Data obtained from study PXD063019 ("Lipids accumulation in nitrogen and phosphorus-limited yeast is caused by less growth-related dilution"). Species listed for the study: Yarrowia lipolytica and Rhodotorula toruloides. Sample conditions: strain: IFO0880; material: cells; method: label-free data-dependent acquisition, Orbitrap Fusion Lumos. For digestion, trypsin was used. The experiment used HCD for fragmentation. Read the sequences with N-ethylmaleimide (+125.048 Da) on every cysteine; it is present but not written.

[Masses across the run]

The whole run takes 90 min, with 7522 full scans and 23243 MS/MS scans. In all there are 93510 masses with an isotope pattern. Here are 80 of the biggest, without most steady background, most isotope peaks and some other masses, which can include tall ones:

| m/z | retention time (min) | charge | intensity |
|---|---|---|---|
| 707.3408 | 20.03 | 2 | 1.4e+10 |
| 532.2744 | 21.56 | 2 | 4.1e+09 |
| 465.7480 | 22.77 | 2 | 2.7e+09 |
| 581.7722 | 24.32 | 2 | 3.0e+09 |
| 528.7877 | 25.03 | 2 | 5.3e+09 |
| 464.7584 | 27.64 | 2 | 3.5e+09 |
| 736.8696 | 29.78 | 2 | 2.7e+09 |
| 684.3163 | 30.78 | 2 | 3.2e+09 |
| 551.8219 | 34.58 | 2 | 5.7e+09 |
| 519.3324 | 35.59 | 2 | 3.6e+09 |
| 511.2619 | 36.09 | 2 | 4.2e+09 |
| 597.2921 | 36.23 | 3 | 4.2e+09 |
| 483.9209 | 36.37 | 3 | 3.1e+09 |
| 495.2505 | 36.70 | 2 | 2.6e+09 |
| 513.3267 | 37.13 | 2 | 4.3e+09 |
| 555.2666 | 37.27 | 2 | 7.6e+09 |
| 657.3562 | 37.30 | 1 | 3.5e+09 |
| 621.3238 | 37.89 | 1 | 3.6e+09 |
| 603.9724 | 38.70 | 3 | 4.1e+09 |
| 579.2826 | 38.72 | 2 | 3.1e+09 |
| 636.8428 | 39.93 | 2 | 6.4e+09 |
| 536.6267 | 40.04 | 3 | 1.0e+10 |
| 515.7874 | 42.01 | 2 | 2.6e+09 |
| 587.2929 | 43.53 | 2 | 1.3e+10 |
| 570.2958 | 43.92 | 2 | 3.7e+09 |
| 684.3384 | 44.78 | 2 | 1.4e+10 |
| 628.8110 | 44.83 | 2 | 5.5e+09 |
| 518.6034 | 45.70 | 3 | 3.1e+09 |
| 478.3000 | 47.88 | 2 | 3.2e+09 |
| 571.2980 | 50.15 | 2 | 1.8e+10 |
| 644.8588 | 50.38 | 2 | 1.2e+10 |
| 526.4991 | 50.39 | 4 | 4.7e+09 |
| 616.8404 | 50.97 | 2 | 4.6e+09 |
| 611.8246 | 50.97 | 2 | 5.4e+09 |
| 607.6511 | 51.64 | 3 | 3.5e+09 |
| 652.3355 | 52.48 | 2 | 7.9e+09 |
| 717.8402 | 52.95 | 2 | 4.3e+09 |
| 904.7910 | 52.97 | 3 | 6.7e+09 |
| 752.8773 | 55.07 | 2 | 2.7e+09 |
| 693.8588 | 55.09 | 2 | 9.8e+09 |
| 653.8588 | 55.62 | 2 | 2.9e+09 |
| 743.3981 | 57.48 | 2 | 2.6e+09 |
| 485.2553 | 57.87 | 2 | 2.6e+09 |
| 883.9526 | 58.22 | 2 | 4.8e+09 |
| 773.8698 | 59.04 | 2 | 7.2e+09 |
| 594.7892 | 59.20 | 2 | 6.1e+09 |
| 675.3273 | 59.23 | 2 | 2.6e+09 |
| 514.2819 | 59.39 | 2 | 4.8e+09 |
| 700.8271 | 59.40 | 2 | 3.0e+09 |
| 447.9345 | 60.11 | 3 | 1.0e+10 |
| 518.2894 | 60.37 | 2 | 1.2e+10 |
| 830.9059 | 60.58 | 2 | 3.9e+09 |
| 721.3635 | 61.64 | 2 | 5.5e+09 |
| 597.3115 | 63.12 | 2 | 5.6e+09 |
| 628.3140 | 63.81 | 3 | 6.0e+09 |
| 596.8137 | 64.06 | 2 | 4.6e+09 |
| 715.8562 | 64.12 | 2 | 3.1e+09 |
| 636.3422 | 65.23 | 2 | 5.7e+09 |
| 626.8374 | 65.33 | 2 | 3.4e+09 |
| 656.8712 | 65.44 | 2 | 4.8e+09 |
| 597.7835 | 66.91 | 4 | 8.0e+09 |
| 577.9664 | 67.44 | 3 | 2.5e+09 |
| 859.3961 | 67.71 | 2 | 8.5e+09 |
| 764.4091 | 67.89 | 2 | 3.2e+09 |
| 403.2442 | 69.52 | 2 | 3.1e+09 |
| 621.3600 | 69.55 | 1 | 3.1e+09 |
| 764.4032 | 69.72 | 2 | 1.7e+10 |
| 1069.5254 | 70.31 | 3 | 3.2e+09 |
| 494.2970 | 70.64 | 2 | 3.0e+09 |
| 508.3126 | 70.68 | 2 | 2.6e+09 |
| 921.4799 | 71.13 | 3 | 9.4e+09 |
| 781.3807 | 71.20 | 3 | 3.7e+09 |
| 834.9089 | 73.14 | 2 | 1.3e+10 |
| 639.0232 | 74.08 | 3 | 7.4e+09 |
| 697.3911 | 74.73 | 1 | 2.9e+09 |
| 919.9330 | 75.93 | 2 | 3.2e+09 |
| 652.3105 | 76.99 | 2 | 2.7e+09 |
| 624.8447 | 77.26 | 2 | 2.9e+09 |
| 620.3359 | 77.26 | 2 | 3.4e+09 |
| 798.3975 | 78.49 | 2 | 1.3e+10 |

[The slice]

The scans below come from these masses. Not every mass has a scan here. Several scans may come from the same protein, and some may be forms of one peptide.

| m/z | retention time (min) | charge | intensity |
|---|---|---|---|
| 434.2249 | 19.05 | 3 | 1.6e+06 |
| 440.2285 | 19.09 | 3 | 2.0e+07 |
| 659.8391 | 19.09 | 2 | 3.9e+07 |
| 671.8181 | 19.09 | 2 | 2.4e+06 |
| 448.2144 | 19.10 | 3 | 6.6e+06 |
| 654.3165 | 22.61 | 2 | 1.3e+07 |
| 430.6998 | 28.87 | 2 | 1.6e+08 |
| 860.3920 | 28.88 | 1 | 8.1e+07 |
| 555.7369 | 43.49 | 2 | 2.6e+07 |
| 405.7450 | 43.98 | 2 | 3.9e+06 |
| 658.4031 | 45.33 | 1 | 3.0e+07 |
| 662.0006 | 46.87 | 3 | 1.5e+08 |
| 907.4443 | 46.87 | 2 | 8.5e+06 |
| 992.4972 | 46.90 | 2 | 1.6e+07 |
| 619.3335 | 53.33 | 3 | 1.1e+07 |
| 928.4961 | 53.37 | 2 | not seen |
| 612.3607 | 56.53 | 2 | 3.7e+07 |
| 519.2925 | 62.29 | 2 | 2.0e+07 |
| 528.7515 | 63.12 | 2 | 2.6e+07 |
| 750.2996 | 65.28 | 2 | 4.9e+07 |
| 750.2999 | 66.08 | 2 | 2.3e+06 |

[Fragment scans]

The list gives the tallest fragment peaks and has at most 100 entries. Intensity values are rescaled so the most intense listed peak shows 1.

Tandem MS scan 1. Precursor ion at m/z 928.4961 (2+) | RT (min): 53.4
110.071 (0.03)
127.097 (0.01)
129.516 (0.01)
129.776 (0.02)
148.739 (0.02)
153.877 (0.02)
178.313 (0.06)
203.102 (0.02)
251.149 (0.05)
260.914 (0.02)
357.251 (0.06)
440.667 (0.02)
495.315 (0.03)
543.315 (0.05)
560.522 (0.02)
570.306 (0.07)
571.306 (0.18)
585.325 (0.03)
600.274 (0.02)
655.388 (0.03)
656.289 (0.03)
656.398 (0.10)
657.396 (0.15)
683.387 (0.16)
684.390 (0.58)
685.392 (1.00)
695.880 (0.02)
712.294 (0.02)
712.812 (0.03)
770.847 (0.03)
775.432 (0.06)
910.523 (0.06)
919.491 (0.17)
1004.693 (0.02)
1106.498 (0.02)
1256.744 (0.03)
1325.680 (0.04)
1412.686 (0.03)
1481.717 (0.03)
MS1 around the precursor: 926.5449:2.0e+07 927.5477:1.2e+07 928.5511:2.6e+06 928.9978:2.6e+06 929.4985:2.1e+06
Top hit: QREADATNAALLASSPLK
Estimated confidence: 60%
Source protein: BY PROTMAP: gi|647395342|emb|CDR36677.1| RHTO0S02e05380g1_1 [Rhodosporidium toruloides] (FGENESH: predicted gene_8.323, A0A0K3CIY2), if the peptide is right
Explained peaks: 357.251 y_3 | 585.325 y_6-NH3 | 600.274 b_5 | 919.491 precursor-H2O++ | 1256.744 y_13 | 1325.680 b_13 | 1412.686 b_14 | 1481.717 b_15-H2O

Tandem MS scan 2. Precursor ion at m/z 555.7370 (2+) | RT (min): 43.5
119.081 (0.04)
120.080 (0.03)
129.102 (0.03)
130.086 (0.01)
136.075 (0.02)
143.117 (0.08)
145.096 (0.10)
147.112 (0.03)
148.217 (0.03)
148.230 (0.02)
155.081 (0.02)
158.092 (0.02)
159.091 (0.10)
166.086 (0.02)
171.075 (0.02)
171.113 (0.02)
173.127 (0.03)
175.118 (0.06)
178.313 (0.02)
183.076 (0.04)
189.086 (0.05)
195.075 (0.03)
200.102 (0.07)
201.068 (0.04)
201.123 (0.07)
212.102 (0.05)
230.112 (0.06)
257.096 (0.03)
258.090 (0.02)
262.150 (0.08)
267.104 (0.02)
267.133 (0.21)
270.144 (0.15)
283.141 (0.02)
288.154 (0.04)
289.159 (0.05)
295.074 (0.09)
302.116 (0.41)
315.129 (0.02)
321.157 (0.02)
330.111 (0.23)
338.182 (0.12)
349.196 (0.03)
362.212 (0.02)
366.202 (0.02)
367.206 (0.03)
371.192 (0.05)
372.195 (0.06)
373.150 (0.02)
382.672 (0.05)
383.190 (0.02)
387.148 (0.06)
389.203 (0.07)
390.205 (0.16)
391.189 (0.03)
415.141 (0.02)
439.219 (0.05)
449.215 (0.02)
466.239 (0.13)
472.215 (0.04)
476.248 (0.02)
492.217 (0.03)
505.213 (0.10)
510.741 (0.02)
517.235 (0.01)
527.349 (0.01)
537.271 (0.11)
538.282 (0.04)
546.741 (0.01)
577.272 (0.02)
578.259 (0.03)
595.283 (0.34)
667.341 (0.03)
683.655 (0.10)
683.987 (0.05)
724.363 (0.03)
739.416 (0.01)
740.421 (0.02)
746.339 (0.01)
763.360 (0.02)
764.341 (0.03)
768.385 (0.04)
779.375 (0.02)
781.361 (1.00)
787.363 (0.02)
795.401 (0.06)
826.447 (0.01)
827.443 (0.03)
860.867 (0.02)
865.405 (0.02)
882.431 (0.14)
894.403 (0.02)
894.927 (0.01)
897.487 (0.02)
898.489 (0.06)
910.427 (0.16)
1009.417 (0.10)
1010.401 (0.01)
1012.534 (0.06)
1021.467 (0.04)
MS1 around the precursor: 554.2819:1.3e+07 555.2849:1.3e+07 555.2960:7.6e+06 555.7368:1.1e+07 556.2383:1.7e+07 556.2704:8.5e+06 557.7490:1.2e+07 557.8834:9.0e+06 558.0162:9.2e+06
Top hit: TCWEQYR
Estimated confidence: 99%
Source protein: ubiquitinyl hydrolase 1 (FGENESH: predicted gene_1.391, A0A0K3C7S1)
Explained peaks: 136.075 Imm-Y | 158.092 y_1-NH3 | 159.091 Imm-W | 175.118 y_1 | 302.116 a_2 | 321.157 y_2-NH3 | 330.111 b_2 | 338.182 y_2 | 382.672 y_5-NH3++ | 387.148 internal CW-CO | 415.141 internal CW | 449.215 y_3-NH3 | 466.239 y_3 | 505.213 y_6++ | 577.272 y_4-H2O | 578.259 y_4-NH3 | 595.283 y_4 | 764.341 y_5-NH3 | 781.361 y_5 | 1009.417 y_6
Likely also present: AQDAWVYEK, charge 2, m/z 555.27; its peaks: 147.112 y_1 | 200.102 b_2 | 315.129 b_3 | 439.219 y_3 | 724.363 y_5 | 795.401 y_6 | 910.427 y_7

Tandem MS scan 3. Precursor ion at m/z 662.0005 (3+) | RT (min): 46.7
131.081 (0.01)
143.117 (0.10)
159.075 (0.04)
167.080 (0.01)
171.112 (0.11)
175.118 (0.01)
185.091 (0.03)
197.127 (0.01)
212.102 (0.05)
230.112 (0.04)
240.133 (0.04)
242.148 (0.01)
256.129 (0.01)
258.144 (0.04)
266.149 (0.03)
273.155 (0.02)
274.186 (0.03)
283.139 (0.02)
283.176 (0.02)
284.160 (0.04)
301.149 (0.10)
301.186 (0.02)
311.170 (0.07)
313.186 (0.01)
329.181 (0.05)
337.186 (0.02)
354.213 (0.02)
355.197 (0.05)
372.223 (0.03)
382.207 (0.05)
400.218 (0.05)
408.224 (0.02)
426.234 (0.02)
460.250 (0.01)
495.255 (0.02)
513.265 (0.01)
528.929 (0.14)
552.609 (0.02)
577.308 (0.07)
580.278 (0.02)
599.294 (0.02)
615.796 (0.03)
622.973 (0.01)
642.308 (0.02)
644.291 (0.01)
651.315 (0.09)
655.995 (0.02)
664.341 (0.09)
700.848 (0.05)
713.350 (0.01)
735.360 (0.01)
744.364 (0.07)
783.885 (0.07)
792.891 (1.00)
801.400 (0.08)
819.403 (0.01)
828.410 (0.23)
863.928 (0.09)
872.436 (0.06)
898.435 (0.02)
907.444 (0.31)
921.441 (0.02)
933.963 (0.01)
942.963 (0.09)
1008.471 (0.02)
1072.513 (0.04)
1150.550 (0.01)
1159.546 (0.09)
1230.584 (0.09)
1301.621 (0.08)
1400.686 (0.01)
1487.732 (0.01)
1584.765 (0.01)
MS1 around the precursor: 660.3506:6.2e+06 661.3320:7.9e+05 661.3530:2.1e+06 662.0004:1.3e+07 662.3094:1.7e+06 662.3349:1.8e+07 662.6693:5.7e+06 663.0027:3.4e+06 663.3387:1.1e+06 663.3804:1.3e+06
Top hit: VASAAPSVAASEAAHSPFASR
Estimated confidence: 99%
Source protein: ubiquitinyl hydrolase 1 (FGENESH: predicted gene_1.391, A0A0K3C7S1)
Explained peaks: 131.081 internal AS-CO | 143.117 a_2 | 159.075 internal AS | 167.080 internal PS-H2O | 171.112 b_2 | 175.118 y_1 | 185.091 internal PS | 212.102 internal ASA-H2O | 230.112 internal ASA | 240.133 b_3-H2O | 242.148 internal VAA | 256.129 internal APS | 258.144 b_3 | 266.149 internal PSV-H2O | 284.160 internal PSV | 301.149 internal ASAA | 301.186 a_4 | 311.170 b_4-H2O | 329.181 b_4 | 355.197 internal APSV | 372.223 a_5 | 382.207 b_5-H2O | 400.218 b_5 | 426.234 internal PSVAA | 513.265 internal PSVAAS | 577.308 y_5 | 580.278 y_11++ | 615.796 y_12++ | 642.308 y_13-H2O++ | 651.315 y_13++ | 655.995 precursor-H2O+++ | 664.341 y_6 | 700.848 y_14++ | 735.360 y_15-H2O++ | 744.364 y_15++ | 783.885 y_16-H2O++ | 792.891 y_16++ | 801.400 y_7 | 819.403 y_17-H2O++ | 828.410 y_17++ | 863.928 y_18++ | 872.436 y_8 | 898.435 y_19-H2O++ | 907.444 y_19++ | 933.963 y_20-H2O++ | 942.963 y_20++ | 1072.513 y_10 | 1159.546 y_11 | 1230.584 y_12 | 1301.621 y_13 | 1400.686 y_14 | 1487.732 y_15 | 1584.765 y_16

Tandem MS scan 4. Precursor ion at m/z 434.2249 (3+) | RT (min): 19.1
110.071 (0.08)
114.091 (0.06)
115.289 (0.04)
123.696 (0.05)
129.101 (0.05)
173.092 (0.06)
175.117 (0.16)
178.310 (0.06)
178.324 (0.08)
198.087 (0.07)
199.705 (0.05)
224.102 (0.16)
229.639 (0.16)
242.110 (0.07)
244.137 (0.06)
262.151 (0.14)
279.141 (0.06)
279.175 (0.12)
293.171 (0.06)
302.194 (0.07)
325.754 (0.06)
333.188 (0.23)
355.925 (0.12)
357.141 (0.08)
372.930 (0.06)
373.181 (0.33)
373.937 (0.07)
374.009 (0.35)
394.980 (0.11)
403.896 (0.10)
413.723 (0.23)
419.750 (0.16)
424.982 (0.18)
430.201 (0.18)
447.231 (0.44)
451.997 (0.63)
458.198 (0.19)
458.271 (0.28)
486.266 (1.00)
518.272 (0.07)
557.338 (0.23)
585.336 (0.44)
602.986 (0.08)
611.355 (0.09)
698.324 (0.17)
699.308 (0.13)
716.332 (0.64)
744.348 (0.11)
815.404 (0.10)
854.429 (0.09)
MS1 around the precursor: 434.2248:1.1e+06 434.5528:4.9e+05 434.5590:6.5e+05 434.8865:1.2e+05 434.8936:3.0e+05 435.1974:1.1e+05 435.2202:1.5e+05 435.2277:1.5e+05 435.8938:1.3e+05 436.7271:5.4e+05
Top hit: SRELVES[Dehydrated]ANASR
Estimated confidence: 50%
Also possible: SRELVE[Dehydrated]SANASR 40%
The site of the modification is ambiguous.
Source protein: ubiquitinyl hydrolase 1 (FGENESH: predicted gene_1.391, A0A0K3C7S1)
Explained peaks (best match): 175.117 y_1 | 244.137 b_2 | 262.151 y_2 | 293.171 b_5++ | 333.188 y_3 | 373.181 b_3 | 430.201 y_4-NH3 | 447.231 y_4 | 458.271 a_4 | 486.266 b_4 | 518.272 y_5 | 557.338 a_5 | 585.336 b_5 | 698.324 y_7-H2O | 699.308 y_7-NH3 | 716.332 y_7 | 815.404 y_8 | 854.429 b_8

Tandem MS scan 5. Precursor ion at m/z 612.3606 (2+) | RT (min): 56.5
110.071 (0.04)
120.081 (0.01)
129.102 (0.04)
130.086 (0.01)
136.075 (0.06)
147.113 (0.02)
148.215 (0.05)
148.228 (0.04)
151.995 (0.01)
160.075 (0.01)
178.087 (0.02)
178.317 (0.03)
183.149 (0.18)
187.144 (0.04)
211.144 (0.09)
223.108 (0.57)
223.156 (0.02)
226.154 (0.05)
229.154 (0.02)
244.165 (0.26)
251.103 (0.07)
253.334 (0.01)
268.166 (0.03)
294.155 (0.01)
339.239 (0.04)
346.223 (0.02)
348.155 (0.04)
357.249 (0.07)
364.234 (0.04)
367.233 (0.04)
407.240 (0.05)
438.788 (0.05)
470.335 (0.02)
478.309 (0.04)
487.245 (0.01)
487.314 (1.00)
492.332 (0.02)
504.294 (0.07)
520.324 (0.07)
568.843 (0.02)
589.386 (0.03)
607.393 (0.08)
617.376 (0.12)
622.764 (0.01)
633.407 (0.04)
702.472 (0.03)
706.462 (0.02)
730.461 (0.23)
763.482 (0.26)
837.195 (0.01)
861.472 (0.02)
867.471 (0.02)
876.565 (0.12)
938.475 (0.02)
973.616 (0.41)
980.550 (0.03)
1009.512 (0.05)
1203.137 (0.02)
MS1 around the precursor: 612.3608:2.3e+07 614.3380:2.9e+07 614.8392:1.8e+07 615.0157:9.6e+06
Top hit: SYPLGVHILPK
Estimated confidence: 99%
Source protein: Adenosylhomocysteinase (AAT19DRAFT_12912, A0A2T0AD12)
Explained peaks: 110.071 Imm-H | 129.102 y_1-H2O | 130.086 y_1-NH3 | 136.075 Imm-Y | 147.113 y_1 | 183.149 internal PL-CO | 211.144 internal PL | 223.108 a_2 | 226.154 y_2-H2O | 244.165 y_2 | 251.103 b_2 | 268.166 internal PLG | 294.155 internal GVH | 339.239 y_3-H2O | 348.155 b_3 | 357.249 y_3 | 364.234 internal HIL | 367.233 internal PLGV | 407.240 internal LGVH | 438.788 y_8++ | 470.335 y_4 | 487.314 y_9++ | 504.294 internal PLGVH | 568.843 y_10++ | 607.393 y_5 | 617.376 internal PLGVHI | 706.462 y_6 | 763.482 y_7 | 867.471 b_8 | 876.565 y_8 | 973.616 y_9 | 980.550 b_9

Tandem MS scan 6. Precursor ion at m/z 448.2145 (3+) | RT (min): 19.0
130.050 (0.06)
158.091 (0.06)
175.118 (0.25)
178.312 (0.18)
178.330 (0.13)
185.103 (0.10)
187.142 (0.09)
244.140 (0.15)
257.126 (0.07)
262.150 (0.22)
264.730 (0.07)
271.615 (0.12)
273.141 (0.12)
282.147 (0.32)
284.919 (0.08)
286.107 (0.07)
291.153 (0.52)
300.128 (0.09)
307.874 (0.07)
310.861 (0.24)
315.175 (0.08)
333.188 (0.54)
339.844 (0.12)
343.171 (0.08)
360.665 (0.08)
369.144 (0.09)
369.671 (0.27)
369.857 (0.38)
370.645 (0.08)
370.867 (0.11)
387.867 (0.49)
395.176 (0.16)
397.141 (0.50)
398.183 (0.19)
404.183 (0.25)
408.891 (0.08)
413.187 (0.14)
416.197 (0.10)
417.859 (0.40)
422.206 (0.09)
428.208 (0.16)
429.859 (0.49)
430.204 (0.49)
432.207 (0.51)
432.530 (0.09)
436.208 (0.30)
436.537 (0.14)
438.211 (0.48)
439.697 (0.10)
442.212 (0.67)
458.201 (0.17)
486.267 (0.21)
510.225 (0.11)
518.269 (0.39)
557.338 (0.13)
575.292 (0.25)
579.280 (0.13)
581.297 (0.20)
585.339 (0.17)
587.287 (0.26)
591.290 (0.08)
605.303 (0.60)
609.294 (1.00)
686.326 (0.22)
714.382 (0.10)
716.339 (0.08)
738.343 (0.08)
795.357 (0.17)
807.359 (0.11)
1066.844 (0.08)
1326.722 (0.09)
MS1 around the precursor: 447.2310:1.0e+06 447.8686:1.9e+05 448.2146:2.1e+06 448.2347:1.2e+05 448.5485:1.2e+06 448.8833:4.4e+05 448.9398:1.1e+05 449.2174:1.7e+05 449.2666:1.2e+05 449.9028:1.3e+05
Top hit: SRELVESANASR with an aluminium ion in place of three protons (+23.958 Da); the site is not settled
Estimated confidence: 90%
Source protein: ubiquitinyl hydrolase 1 (FGENESH: predicted gene_1.391, A0A0K3C7S1)
Explained peaks: 158.091 y_1-NH3 | 175.118 y_1 | 244.140 b_2 | 257.126 internal ANA | 262.150 y_2 | 315.175 y_3-H2O | 333.188 y_3 | 360.665 b_6-H2O++ | 369.144 a_3 | 369.671 b_6++ | 397.141 b_3 | 404.183 b_7-H2O++ | 413.187 b_7++ | 430.204 y_4-NH3 | 439.697 b_8-H2O++ | 442.212 precursor-H2O+++ | 510.225 b_4 | 518.269 y_5 | 581.297 a_5 | 587.287 y_6-H2O | 591.290 b_5-H2O | 605.303 y_6 | 609.294 b_5 | 716.339 y_7-H2O | 738.343 b_6 | 807.359 b_7-H2O

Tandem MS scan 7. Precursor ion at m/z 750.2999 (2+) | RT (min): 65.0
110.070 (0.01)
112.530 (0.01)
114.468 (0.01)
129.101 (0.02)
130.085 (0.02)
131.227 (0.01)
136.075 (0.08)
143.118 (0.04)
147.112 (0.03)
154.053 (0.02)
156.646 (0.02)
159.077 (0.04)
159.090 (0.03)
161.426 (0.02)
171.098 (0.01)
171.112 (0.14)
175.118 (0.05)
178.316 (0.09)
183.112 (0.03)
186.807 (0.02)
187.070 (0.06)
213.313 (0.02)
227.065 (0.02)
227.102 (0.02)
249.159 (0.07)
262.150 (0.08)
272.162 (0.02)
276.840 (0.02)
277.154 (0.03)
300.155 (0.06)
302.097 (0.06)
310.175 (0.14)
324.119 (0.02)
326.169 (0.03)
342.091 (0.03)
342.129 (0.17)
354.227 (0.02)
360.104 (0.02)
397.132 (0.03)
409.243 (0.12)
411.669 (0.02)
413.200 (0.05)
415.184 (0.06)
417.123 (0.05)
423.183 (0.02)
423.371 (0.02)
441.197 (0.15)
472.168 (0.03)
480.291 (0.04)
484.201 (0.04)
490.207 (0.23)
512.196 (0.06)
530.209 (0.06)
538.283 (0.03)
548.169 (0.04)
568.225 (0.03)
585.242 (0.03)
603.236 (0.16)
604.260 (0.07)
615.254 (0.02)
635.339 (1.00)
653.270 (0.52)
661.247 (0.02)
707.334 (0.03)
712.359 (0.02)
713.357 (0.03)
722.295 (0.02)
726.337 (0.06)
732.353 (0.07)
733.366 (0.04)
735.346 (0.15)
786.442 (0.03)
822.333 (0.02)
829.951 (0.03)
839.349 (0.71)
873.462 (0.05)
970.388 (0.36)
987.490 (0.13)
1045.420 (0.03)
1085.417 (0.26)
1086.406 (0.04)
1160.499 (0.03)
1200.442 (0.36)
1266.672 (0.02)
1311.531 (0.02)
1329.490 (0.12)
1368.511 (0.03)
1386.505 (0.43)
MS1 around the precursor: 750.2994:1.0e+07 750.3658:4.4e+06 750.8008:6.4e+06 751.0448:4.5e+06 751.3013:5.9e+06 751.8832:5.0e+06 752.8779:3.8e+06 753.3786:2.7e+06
Top hit: LGEDDMWYCSR
Estimated confidence: 99%
Source protein: ubiquitinyl hydrolase 1 (FGENESH: predicted gene_1.391, A0A0K3C7S1)
Explained peaks: 136.075 Imm-Y | 143.118 a_2 | 159.077 internal GE-CO | 159.090 Imm-W | 171.112 b_2 | 175.118 y_1 | 187.070 internal GE | 262.150 y_2 | 272.162 a_3 | 300.155 b_3 | 302.097 internal GED | 342.091 internal EDD-H2O | 360.104 internal EDD | 411.669 y_5-NH3++ | 415.184 b_4 | 417.123 internal GEDD | 490.207 y_3 | 512.196 b_5-H2O | 530.209 b_5 | 653.270 y_4 | 661.247 b_6 | 839.349 y_5 | 970.388 y_6 | 1085.417 y_7 | 1200.442 y_8 | 1329.490 y_9 | 1386.505 y_10

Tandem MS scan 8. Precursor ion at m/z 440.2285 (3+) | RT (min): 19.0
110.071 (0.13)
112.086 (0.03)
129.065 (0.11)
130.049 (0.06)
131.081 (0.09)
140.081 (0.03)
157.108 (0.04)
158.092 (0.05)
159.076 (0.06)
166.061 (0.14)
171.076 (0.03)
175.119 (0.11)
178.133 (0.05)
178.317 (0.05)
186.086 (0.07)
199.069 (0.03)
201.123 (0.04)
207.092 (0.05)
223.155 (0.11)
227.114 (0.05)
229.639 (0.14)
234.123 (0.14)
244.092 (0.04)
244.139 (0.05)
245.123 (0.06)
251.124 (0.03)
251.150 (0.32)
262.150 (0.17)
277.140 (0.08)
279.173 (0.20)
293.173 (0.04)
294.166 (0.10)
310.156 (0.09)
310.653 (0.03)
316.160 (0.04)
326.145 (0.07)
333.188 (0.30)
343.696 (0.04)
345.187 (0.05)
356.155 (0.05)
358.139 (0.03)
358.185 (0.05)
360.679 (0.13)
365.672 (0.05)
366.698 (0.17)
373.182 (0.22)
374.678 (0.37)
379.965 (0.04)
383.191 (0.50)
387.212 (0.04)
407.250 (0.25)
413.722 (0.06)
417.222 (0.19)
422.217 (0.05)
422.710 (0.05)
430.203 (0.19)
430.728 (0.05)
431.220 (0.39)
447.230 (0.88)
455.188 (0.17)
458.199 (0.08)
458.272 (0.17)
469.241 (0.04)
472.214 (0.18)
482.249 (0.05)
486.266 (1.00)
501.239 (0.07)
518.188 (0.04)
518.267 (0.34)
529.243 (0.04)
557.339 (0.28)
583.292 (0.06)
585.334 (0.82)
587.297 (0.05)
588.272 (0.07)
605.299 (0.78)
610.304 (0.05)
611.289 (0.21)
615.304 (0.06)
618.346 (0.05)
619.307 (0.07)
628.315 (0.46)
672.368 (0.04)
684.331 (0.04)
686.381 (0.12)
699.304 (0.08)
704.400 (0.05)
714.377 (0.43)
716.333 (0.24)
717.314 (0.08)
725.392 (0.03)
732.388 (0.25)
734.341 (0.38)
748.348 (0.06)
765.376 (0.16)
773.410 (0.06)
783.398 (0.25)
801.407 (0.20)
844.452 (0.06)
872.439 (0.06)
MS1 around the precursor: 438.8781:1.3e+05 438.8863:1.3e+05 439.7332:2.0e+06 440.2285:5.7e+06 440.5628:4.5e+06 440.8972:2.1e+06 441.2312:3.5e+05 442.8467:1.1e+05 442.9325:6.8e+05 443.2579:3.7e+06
Against scan 6, this peptide measures about 23.96 Da lighter. Recurring here: scan 6's b_2, y_1, y_2, y_3, y_5 and y_6. Shifted by that mass: scan 6's b_3 to 373.182, b_4 to 486.266, b_5 to 585.334, b_6 to 714.377.
Top hit: SRELVESANASR
Estimated confidence: 99%
Source protein: ubiquitinyl hydrolase 1 (FGENESH: predicted gene_1.391, A0A0K3C7S1)
Explained peaks: 112.086 Imm-R-NH3 | 131.081 internal SA-CO | 157.108 y_1-H2O | 158.092 y_1-NH3 | 159.076 internal SA | 175.119 y_1 | 186.086 internal AN | 227.114 b_2-NH3 | 244.139 b_2 | 245.123 y_2-NH3 | 251.124 y_5-NH3++ | 262.150 y_2 | 293.173 b_5++ | 316.160 y_3-NH3 | 333.188 y_3 | 345.187 a_3 | 356.155 b_3-NH3 | 373.182 b_3 | 430.203 y_4-NH3 | 447.230 y_4 | 458.272 a_4 | 469.241 b_4-NH3 | 486.266 b_4 | 501.239 y_5-NH3 | 518.267 y_5 | 557.339 a_5 | 585.334 b_5 | 588.272 y_6-NH3 | 605.299 y_6 | 686.381 a_6 | 714.377 b_6 | 716.333 y_7-H2O | 717.314 y_7-NH3 | 734.341 y_7 | 773.410 a_7 | 783.398 b_7-H2O | 801.407 b_7 | 844.452 a_8 | 872.439 b_8

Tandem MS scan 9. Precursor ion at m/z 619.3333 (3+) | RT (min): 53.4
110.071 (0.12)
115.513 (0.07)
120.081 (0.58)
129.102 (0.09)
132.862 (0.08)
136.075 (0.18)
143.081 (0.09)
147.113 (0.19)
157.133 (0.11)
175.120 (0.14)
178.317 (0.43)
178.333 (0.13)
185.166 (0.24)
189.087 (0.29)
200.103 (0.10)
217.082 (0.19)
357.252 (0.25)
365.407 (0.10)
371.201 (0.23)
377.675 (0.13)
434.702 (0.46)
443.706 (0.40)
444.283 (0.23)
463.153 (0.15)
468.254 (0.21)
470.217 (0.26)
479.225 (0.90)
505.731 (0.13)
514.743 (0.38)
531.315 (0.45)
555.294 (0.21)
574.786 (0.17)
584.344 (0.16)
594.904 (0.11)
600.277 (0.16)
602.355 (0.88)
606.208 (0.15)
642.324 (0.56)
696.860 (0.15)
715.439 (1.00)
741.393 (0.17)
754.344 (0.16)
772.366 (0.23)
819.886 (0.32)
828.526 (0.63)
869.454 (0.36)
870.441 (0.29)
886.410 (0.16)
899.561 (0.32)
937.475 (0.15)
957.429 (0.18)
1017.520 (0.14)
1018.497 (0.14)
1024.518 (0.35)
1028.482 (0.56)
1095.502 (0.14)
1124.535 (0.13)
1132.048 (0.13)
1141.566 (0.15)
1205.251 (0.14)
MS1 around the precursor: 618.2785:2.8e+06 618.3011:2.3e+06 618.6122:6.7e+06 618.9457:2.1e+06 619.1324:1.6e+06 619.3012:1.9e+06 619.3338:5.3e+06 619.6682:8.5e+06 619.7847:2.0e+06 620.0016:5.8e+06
Top hit: QREADATNAALLASSPLK
Estimated confidence: 99%
Source protein: BY PROTMAP: gi|647395342|emb|CDR36677.1| RHTO0S02e05380g1_1 [Rhodosporidium toruloides] (FGENESH: predicted gene_8.323, A0A0K3CIY2)
Explained peaks: 129.102 y_1-H2O | 143.081 internal AA | 147.113 y_1 | 357.252 y_3 | 377.675 b_7-H2O++ | 434.702 b_8-H2O++ | 443.706 b_8++ | 444.283 y_4 | 470.217 b_9-H2O++ | 479.225 b_9++ | 514.743 b_10++ | 531.315 y_5 | 584.344 y_6-H2O | 600.277 b_5 | 602.355 y_6 | 715.439 y_7 | 754.344 b_7-H2O | 772.366 b_7 | 828.526 y_8 | 886.410 b_8 | 899.561 y_9 | 1028.482 b_10 | 1124.535 b_11-NH3 | 1141.566 b_11

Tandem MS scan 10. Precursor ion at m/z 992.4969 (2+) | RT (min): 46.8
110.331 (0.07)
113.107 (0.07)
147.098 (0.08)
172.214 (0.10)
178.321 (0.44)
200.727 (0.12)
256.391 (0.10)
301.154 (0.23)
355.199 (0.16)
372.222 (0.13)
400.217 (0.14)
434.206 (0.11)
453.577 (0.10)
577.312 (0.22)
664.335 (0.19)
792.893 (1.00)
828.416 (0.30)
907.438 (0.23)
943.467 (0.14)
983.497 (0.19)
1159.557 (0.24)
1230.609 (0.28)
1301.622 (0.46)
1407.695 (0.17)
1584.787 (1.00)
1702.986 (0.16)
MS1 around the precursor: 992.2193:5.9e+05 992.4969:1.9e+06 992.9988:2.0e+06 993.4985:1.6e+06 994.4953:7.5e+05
Same neutral mass as scan 3, at another charge and at about the same time. The peaks in common include that scan's y_6, y_11, y_12, y_13, y_16, y_16++, y_17++ and y_19++.
Top hit: VASAAPSVAASEAAHSPFASR
Estimated confidence: 90%
Source protein: ubiquitinyl hydrolase 1 (FGENESH: predicted gene_1.391, A0A0K3C7S1)
Explained peaks: 301.154 internal ASAA | 355.199 internal APSV | 372.222 a_5 | 400.217 b_5 | 577.312 y_5 | 664.335 y_6 | 792.893 y_16++ | 828.416 y_17++ | 907.438 y_19++ | 943.467 y_9 | 983.497 precursor-H2O++ | 1159.557 y_11 | 1230.609 y_12 | 1301.622 y_13 | 1407.695 b_16 | 1584.787 y_16

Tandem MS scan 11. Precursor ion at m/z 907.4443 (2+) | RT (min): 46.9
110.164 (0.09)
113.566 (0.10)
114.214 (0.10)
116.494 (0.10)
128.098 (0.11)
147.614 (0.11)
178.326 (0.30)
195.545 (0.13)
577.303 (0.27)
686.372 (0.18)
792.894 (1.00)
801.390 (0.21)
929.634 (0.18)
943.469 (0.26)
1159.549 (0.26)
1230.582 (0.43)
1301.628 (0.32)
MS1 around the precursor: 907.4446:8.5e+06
Compared with scan 10, the neutral mass is about 170.11 Da lighter. The peaks in common include that scan's y_5, y_9, y_11, y_12, y_13 and y_16++.
Top hit: SAAPSVAASEAAHSPFASR
Estimated confidence: 90%
Source protein: ubiquitinyl hydrolase 1 (FGENESH: predicted gene_1.391, A0A0K3C7S1)
Explained peaks: 577.303 y_5 | 792.894 y_16++ | 801.390 y_7 | 943.469 y_9 | 1159.549 y_11 | 1230.582 y_12 | 1301.628 y_13

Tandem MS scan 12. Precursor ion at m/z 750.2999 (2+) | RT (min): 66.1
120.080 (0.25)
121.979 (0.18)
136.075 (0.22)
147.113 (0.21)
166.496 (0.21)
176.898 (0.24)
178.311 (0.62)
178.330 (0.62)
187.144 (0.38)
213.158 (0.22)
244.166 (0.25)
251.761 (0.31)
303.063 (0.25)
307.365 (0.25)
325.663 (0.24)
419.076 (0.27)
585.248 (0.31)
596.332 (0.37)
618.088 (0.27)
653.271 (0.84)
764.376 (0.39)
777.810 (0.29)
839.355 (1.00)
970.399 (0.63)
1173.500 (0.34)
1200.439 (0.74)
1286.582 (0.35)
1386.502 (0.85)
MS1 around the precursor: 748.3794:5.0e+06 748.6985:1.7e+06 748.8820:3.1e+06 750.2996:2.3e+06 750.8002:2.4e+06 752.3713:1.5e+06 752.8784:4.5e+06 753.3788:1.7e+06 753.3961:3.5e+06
The same precursor as scan 7. Shared peaks include that scan's y_4, y_5, y_6, y_8 and y_10.
Top hit: LGEDDMWYCSR
Estimated confidence: 99%
Source protein: ubiquitinyl hydrolase 1 (FGENESH: predicted gene_1.391, A0A0K3C7S1)
Explained peaks: 136.075 Imm-Y | 653.271 y_4 | 839.355 y_5 | 970.399 y_6 | 1200.439 y_8 | 1386.502 y_10

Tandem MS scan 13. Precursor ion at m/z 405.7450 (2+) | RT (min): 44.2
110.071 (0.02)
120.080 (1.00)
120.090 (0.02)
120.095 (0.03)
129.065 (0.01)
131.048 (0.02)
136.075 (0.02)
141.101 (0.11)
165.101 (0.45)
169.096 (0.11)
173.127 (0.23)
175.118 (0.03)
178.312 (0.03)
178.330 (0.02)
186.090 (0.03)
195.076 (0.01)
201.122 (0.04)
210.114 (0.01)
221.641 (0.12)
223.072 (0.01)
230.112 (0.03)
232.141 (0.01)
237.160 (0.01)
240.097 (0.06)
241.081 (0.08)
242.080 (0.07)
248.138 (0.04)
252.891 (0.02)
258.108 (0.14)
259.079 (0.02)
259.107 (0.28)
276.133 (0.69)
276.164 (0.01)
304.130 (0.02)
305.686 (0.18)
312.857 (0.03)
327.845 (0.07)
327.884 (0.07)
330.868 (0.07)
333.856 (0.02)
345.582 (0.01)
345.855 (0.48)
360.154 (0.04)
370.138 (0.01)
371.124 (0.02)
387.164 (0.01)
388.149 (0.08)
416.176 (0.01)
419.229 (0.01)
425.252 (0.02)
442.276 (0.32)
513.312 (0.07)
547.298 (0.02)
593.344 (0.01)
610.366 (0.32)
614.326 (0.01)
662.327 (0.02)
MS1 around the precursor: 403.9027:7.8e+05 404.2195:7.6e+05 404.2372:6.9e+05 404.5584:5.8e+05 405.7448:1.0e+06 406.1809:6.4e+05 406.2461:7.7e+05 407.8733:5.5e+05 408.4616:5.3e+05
Top hit: SLPAPLGR
Estimated confidence: 65%
Source protein: Ubiquinol-cytochrome c chaperone domain-containing protein (AAT19DRAFT_12140, A0A2T0AFE4), if the peptide is right
Explained peaks: 173.127 a_2 | 175.118 y_1 | 201.122 b_2 | 221.641 y_4++ | 232.141 y_2 | 305.686 y_6++ | 425.252 y_4-NH3 | 442.276 y_4 | 513.312 y_5 | 593.344 y_6-NH3 | 610.366 y_6

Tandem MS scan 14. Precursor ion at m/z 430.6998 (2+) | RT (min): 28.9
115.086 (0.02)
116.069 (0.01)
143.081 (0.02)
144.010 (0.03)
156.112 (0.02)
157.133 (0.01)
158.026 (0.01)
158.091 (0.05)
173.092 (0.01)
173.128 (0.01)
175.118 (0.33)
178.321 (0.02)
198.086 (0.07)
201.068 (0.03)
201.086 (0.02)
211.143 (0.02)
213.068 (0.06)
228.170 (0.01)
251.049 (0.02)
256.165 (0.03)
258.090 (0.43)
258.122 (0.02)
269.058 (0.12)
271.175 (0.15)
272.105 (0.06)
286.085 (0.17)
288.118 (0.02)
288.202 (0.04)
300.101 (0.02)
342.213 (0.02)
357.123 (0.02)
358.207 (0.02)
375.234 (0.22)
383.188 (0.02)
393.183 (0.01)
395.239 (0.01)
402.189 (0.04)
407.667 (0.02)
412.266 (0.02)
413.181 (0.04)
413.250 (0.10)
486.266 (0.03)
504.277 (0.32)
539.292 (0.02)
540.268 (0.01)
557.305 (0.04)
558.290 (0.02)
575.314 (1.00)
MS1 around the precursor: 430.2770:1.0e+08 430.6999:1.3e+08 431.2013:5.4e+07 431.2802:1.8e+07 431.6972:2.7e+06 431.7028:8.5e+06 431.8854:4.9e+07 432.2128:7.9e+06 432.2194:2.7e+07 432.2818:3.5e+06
Top hit: GCAESLR
Estimated confidence: 99%
Source protein: Adenosylhomocysteinase (AAT19DRAFT_12912, A0A2T0AD12)
Explained peaks: 158.091 y_1-NH3 | 173.092 internal AE-CO | 175.118 y_1 | 201.086 internal AE | 258.090 a_2 | 271.175 y_2-NH3 | 272.105 internal CA-CO | 286.085 b_2 | 288.118 internal AES | 288.202 y_2 | 300.101 internal CA | 357.123 b_3 | 358.207 y_3-NH3 | 375.234 y_3 | 393.183 y_6-H2O++ | 402.189 y_6++ | 486.266 y_4-H2O | 504.277 y_4 | 557.305 y_5-H2O | 558.290 y_5-NH3 | 575.314 y_5

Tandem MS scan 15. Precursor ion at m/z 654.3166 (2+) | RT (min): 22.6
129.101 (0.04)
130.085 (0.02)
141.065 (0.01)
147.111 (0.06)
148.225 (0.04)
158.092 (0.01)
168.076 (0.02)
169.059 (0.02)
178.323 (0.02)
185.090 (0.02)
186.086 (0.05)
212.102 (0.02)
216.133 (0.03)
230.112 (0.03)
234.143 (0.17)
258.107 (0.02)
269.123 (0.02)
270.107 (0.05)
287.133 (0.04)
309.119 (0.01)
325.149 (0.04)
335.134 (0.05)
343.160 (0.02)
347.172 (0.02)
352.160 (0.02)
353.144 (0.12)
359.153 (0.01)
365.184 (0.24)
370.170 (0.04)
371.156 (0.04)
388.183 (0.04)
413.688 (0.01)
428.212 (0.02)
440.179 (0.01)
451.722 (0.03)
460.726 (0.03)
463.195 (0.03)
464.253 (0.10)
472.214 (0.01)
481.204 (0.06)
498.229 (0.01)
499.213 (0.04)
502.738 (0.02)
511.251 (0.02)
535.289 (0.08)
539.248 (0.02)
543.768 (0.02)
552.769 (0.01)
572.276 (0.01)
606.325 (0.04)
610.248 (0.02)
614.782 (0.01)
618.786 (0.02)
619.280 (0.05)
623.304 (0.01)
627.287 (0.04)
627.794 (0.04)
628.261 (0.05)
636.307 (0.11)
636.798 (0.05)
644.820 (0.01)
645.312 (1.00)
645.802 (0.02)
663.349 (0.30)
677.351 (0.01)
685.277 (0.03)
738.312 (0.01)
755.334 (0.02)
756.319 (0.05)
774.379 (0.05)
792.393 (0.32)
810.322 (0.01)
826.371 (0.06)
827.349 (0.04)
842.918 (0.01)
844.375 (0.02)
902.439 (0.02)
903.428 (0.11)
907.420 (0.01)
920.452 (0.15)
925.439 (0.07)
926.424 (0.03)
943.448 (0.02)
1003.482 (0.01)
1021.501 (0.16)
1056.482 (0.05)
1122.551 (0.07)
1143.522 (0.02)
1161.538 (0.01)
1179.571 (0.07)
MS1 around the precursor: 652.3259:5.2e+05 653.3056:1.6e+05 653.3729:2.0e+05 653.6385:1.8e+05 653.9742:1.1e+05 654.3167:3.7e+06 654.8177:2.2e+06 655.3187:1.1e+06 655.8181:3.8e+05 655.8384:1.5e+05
Top hit: QGTTQEGAAVMSK
Estimated confidence: 99%
Source protein: Secretory pathway protein Sec39-domain containing protein (AAT19DRAFT_12344, A0A2T0AG03)
Explained peaks: 129.101 y_1-H2O | 130.085 y_1-NH3 | 147.111 y_1 | 158.092 a_2 | 168.076 b_2-H2O | 169.059 b_2-NH3 | 186.086 b_2 | 212.102 internal TQ-H2O | 216.133 y_2-H2O | 230.112 internal TQ | 234.143 y_2 | 258.107 internal QE | 269.123 b_3-H2O | 270.107 b_3-NH3 | 287.133 b_3 | 347.172 y_3-H2O | 359.153 internal TQE | 365.184 y_3 | 370.170 b_4-H2O | 371.156 b_4-NH3 | 388.183 b_4 | 451.722 y_9-H2O++ | 460.726 y_9++ | 464.253 y_4 | 498.229 b_5-H2O | 499.213 b_5-NH3 | 502.738 y_10-NH3++ | 511.251 y_10++ | 535.289 y_5 | 552.769 y_11-H2O++ | 606.325 y_6 | 628.261 b_6-NH3 | 645.312 precursor-H2O++ | 645.802 precursor-NH3++ | 663.349 y_7 | 685.277 b_7-NH3 | 755.334 b_8-H2O | 756.319 b_8-NH3 | 774.379 y_8-H2O | 792.393 y_8 | 826.371 b_9-H2O | 827.349 b_9-NH3 | 844.375 b_9 | 902.439 y_9-H2O | 903.428 y_9-NH3 | 920.452 y_9 | 925.439 b_10-H2O | 926.424 b_10-NH3 | 943.448 b_10 | 1003.482 y_10-H2O | 1021.501 y_10 | 1056.482 b_11-H2O | 1122.551 y_11 | 1143.522 b_12-H2O | 1161.538 b_12 | 1179.571 y_12

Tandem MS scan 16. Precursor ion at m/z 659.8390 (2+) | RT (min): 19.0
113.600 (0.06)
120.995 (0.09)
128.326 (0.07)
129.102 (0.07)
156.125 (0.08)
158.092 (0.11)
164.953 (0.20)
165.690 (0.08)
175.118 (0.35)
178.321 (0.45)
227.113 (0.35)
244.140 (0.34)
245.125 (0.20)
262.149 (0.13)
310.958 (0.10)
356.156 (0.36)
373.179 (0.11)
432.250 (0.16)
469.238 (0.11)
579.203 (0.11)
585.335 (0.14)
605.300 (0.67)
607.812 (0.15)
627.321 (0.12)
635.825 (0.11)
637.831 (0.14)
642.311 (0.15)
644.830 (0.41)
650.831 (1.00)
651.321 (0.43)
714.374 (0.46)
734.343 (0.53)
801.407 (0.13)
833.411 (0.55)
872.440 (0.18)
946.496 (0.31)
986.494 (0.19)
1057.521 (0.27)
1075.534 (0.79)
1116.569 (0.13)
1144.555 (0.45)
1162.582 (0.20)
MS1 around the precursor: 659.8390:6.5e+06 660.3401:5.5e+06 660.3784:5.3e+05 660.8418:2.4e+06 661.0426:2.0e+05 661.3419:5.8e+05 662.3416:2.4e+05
Same neutral mass as scan 8, at another charge and at about the same time. The peaks in common include scan 8's b_5, b_6, b_7, b_8, y_1, y_2, y_6 and y_7.
Top hit: SRELVESANASR
Estimated confidence: 99%
Source protein: ubiquitinyl hydrolase 1 (FGENESH: predicted gene_1.391, A0A0K3C7S1)
Explained peaks: 158.092 y_1-NH3 | 175.118 y_1 | 227.113 b_2-NH3 | 244.140 b_2 | 245.125 y_2-NH3 | 262.149 y_2 | 356.156 b_3-NH3 | 373.179 b_3 | 469.238 b_4-NH3 | 585.335 b_5 | 605.300 y_6 | 607.812 y_11-NH3++ | 650.831 precursor-H2O++ | 651.321 precursor-NH3++ | 714.374 b_6 | 734.343 y_7 | 801.407 b_7 | 833.411 y_8 | 872.440 b_8 | 946.496 y_9 | 986.494 b_9 | 1057.521 b_10 | 1075.534 y_10 | 1144.555 b_11

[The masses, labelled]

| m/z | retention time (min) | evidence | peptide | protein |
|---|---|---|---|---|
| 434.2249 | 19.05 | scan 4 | SRELVES[Dehydrated]ANASR (site uncertain) | ubiquitinyl hydrolase 1 (A0A0K3C7S1) |
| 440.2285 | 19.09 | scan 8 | SRELVESANASR | ubiquitinyl hydrolase 1 (A0A0K3C7S1) |
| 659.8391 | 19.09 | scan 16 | SRELVESANASR | ubiquitinyl hydrolase 1 (A0A0K3C7S1) |
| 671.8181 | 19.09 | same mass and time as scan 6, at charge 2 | SRELVESANASR with an aluminium ion in place of three protons (+23.958 Da); the site is not settled | ubiquitinyl hydrolase 1 (A0A0K3C7S1) |
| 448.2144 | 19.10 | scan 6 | SRELVESANASR with an aluminium ion in place of three protons (+23.958 Da) (unlocalised) | ubiquitinyl hydrolase 1 (A0A0K3C7S1) |
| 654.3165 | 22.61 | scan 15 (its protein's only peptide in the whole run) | QGTTQEGAAVMSK | Secretory pathway protein Sec39-domain containing protein (A0A2T0AG03) (rests on one peptide) |
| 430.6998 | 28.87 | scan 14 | GCAESLR | Adenosylhomocysteinase (A0A2T0AD12) |
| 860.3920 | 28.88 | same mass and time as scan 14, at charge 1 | GCAESLR | Adenosylhomocysteinase (A0A2T0AD12) |
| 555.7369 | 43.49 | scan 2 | TCWEQYR | ubiquitinyl hydrolase 1 (A0A0K3C7S1) |
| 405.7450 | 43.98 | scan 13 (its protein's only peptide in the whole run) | SLPAPLGR (uncertain) | Ubiquinol-cytochrome c chaperone domain-containing protein (A0A2T0AFE4), if the peptide is right (rests on one peptide) |
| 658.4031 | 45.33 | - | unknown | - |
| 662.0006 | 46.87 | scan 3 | VASAAPSVAASEAAHSPFASR | ubiquitinyl hydrolase 1 (A0A0K3C7S1) |
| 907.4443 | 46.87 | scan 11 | SAAPSVAASEAAHSPFASR | ubiquitinyl hydrolase 1 (A0A0K3C7S1) |
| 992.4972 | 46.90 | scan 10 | VASAAPSVAASEAAHSPFASR | ubiquitinyl hydrolase 1 (A0A0K3C7S1) |
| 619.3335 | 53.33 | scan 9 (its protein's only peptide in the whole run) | QREADATNAALLASSPLK | BY PROTMAP: gi|647395342|emb|CDR36677.1| RHTO0S02e05380g1_1 [Rhodosporidium toruloides] (A0A0K3CIY2) (rests on one peptide) |
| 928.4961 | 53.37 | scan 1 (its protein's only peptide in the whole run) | QREADATNAALLASSPLK (uncertain) | BY PROTMAP: gi|647395342|emb|CDR36677.1| RHTO0S02e05380g1_1 [Rhodosporidium toruloides] (A0A0K3CIY2), if the peptide is right (rests on one peptide) |
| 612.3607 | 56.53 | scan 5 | SYPLGVHILPK | Adenosylhomocysteinase (A0A2T0AD12) |
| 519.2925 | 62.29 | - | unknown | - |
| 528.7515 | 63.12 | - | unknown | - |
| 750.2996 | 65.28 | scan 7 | LGEDDMWYCSR | ubiquitinyl hydrolase 1 (A0A0K3C7S1) |
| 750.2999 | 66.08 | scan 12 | LGEDDMWYCSR | ubiquitinyl hydrolase 1 (A0A0K3C7S1) |

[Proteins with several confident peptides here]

- Scans 2, 3, 4, 6, 7, 8, 10, 11, 12 and 16: 5 peptides of ubiquitinyl hydrolase 1 (FGENESH: predicted gene_1.391, A0A0K3C7S1). These scans cover residues 613-619, 1106-1116 and 1266-1298 of its 1438 residues.
- Scans 5 and 14: 2 peptides of Adenosylhomocysteinase (AAT19DRAFT_12912, A0A2T0AD12). These scans cover residues 225-231 and 389-399 of its 443 residues.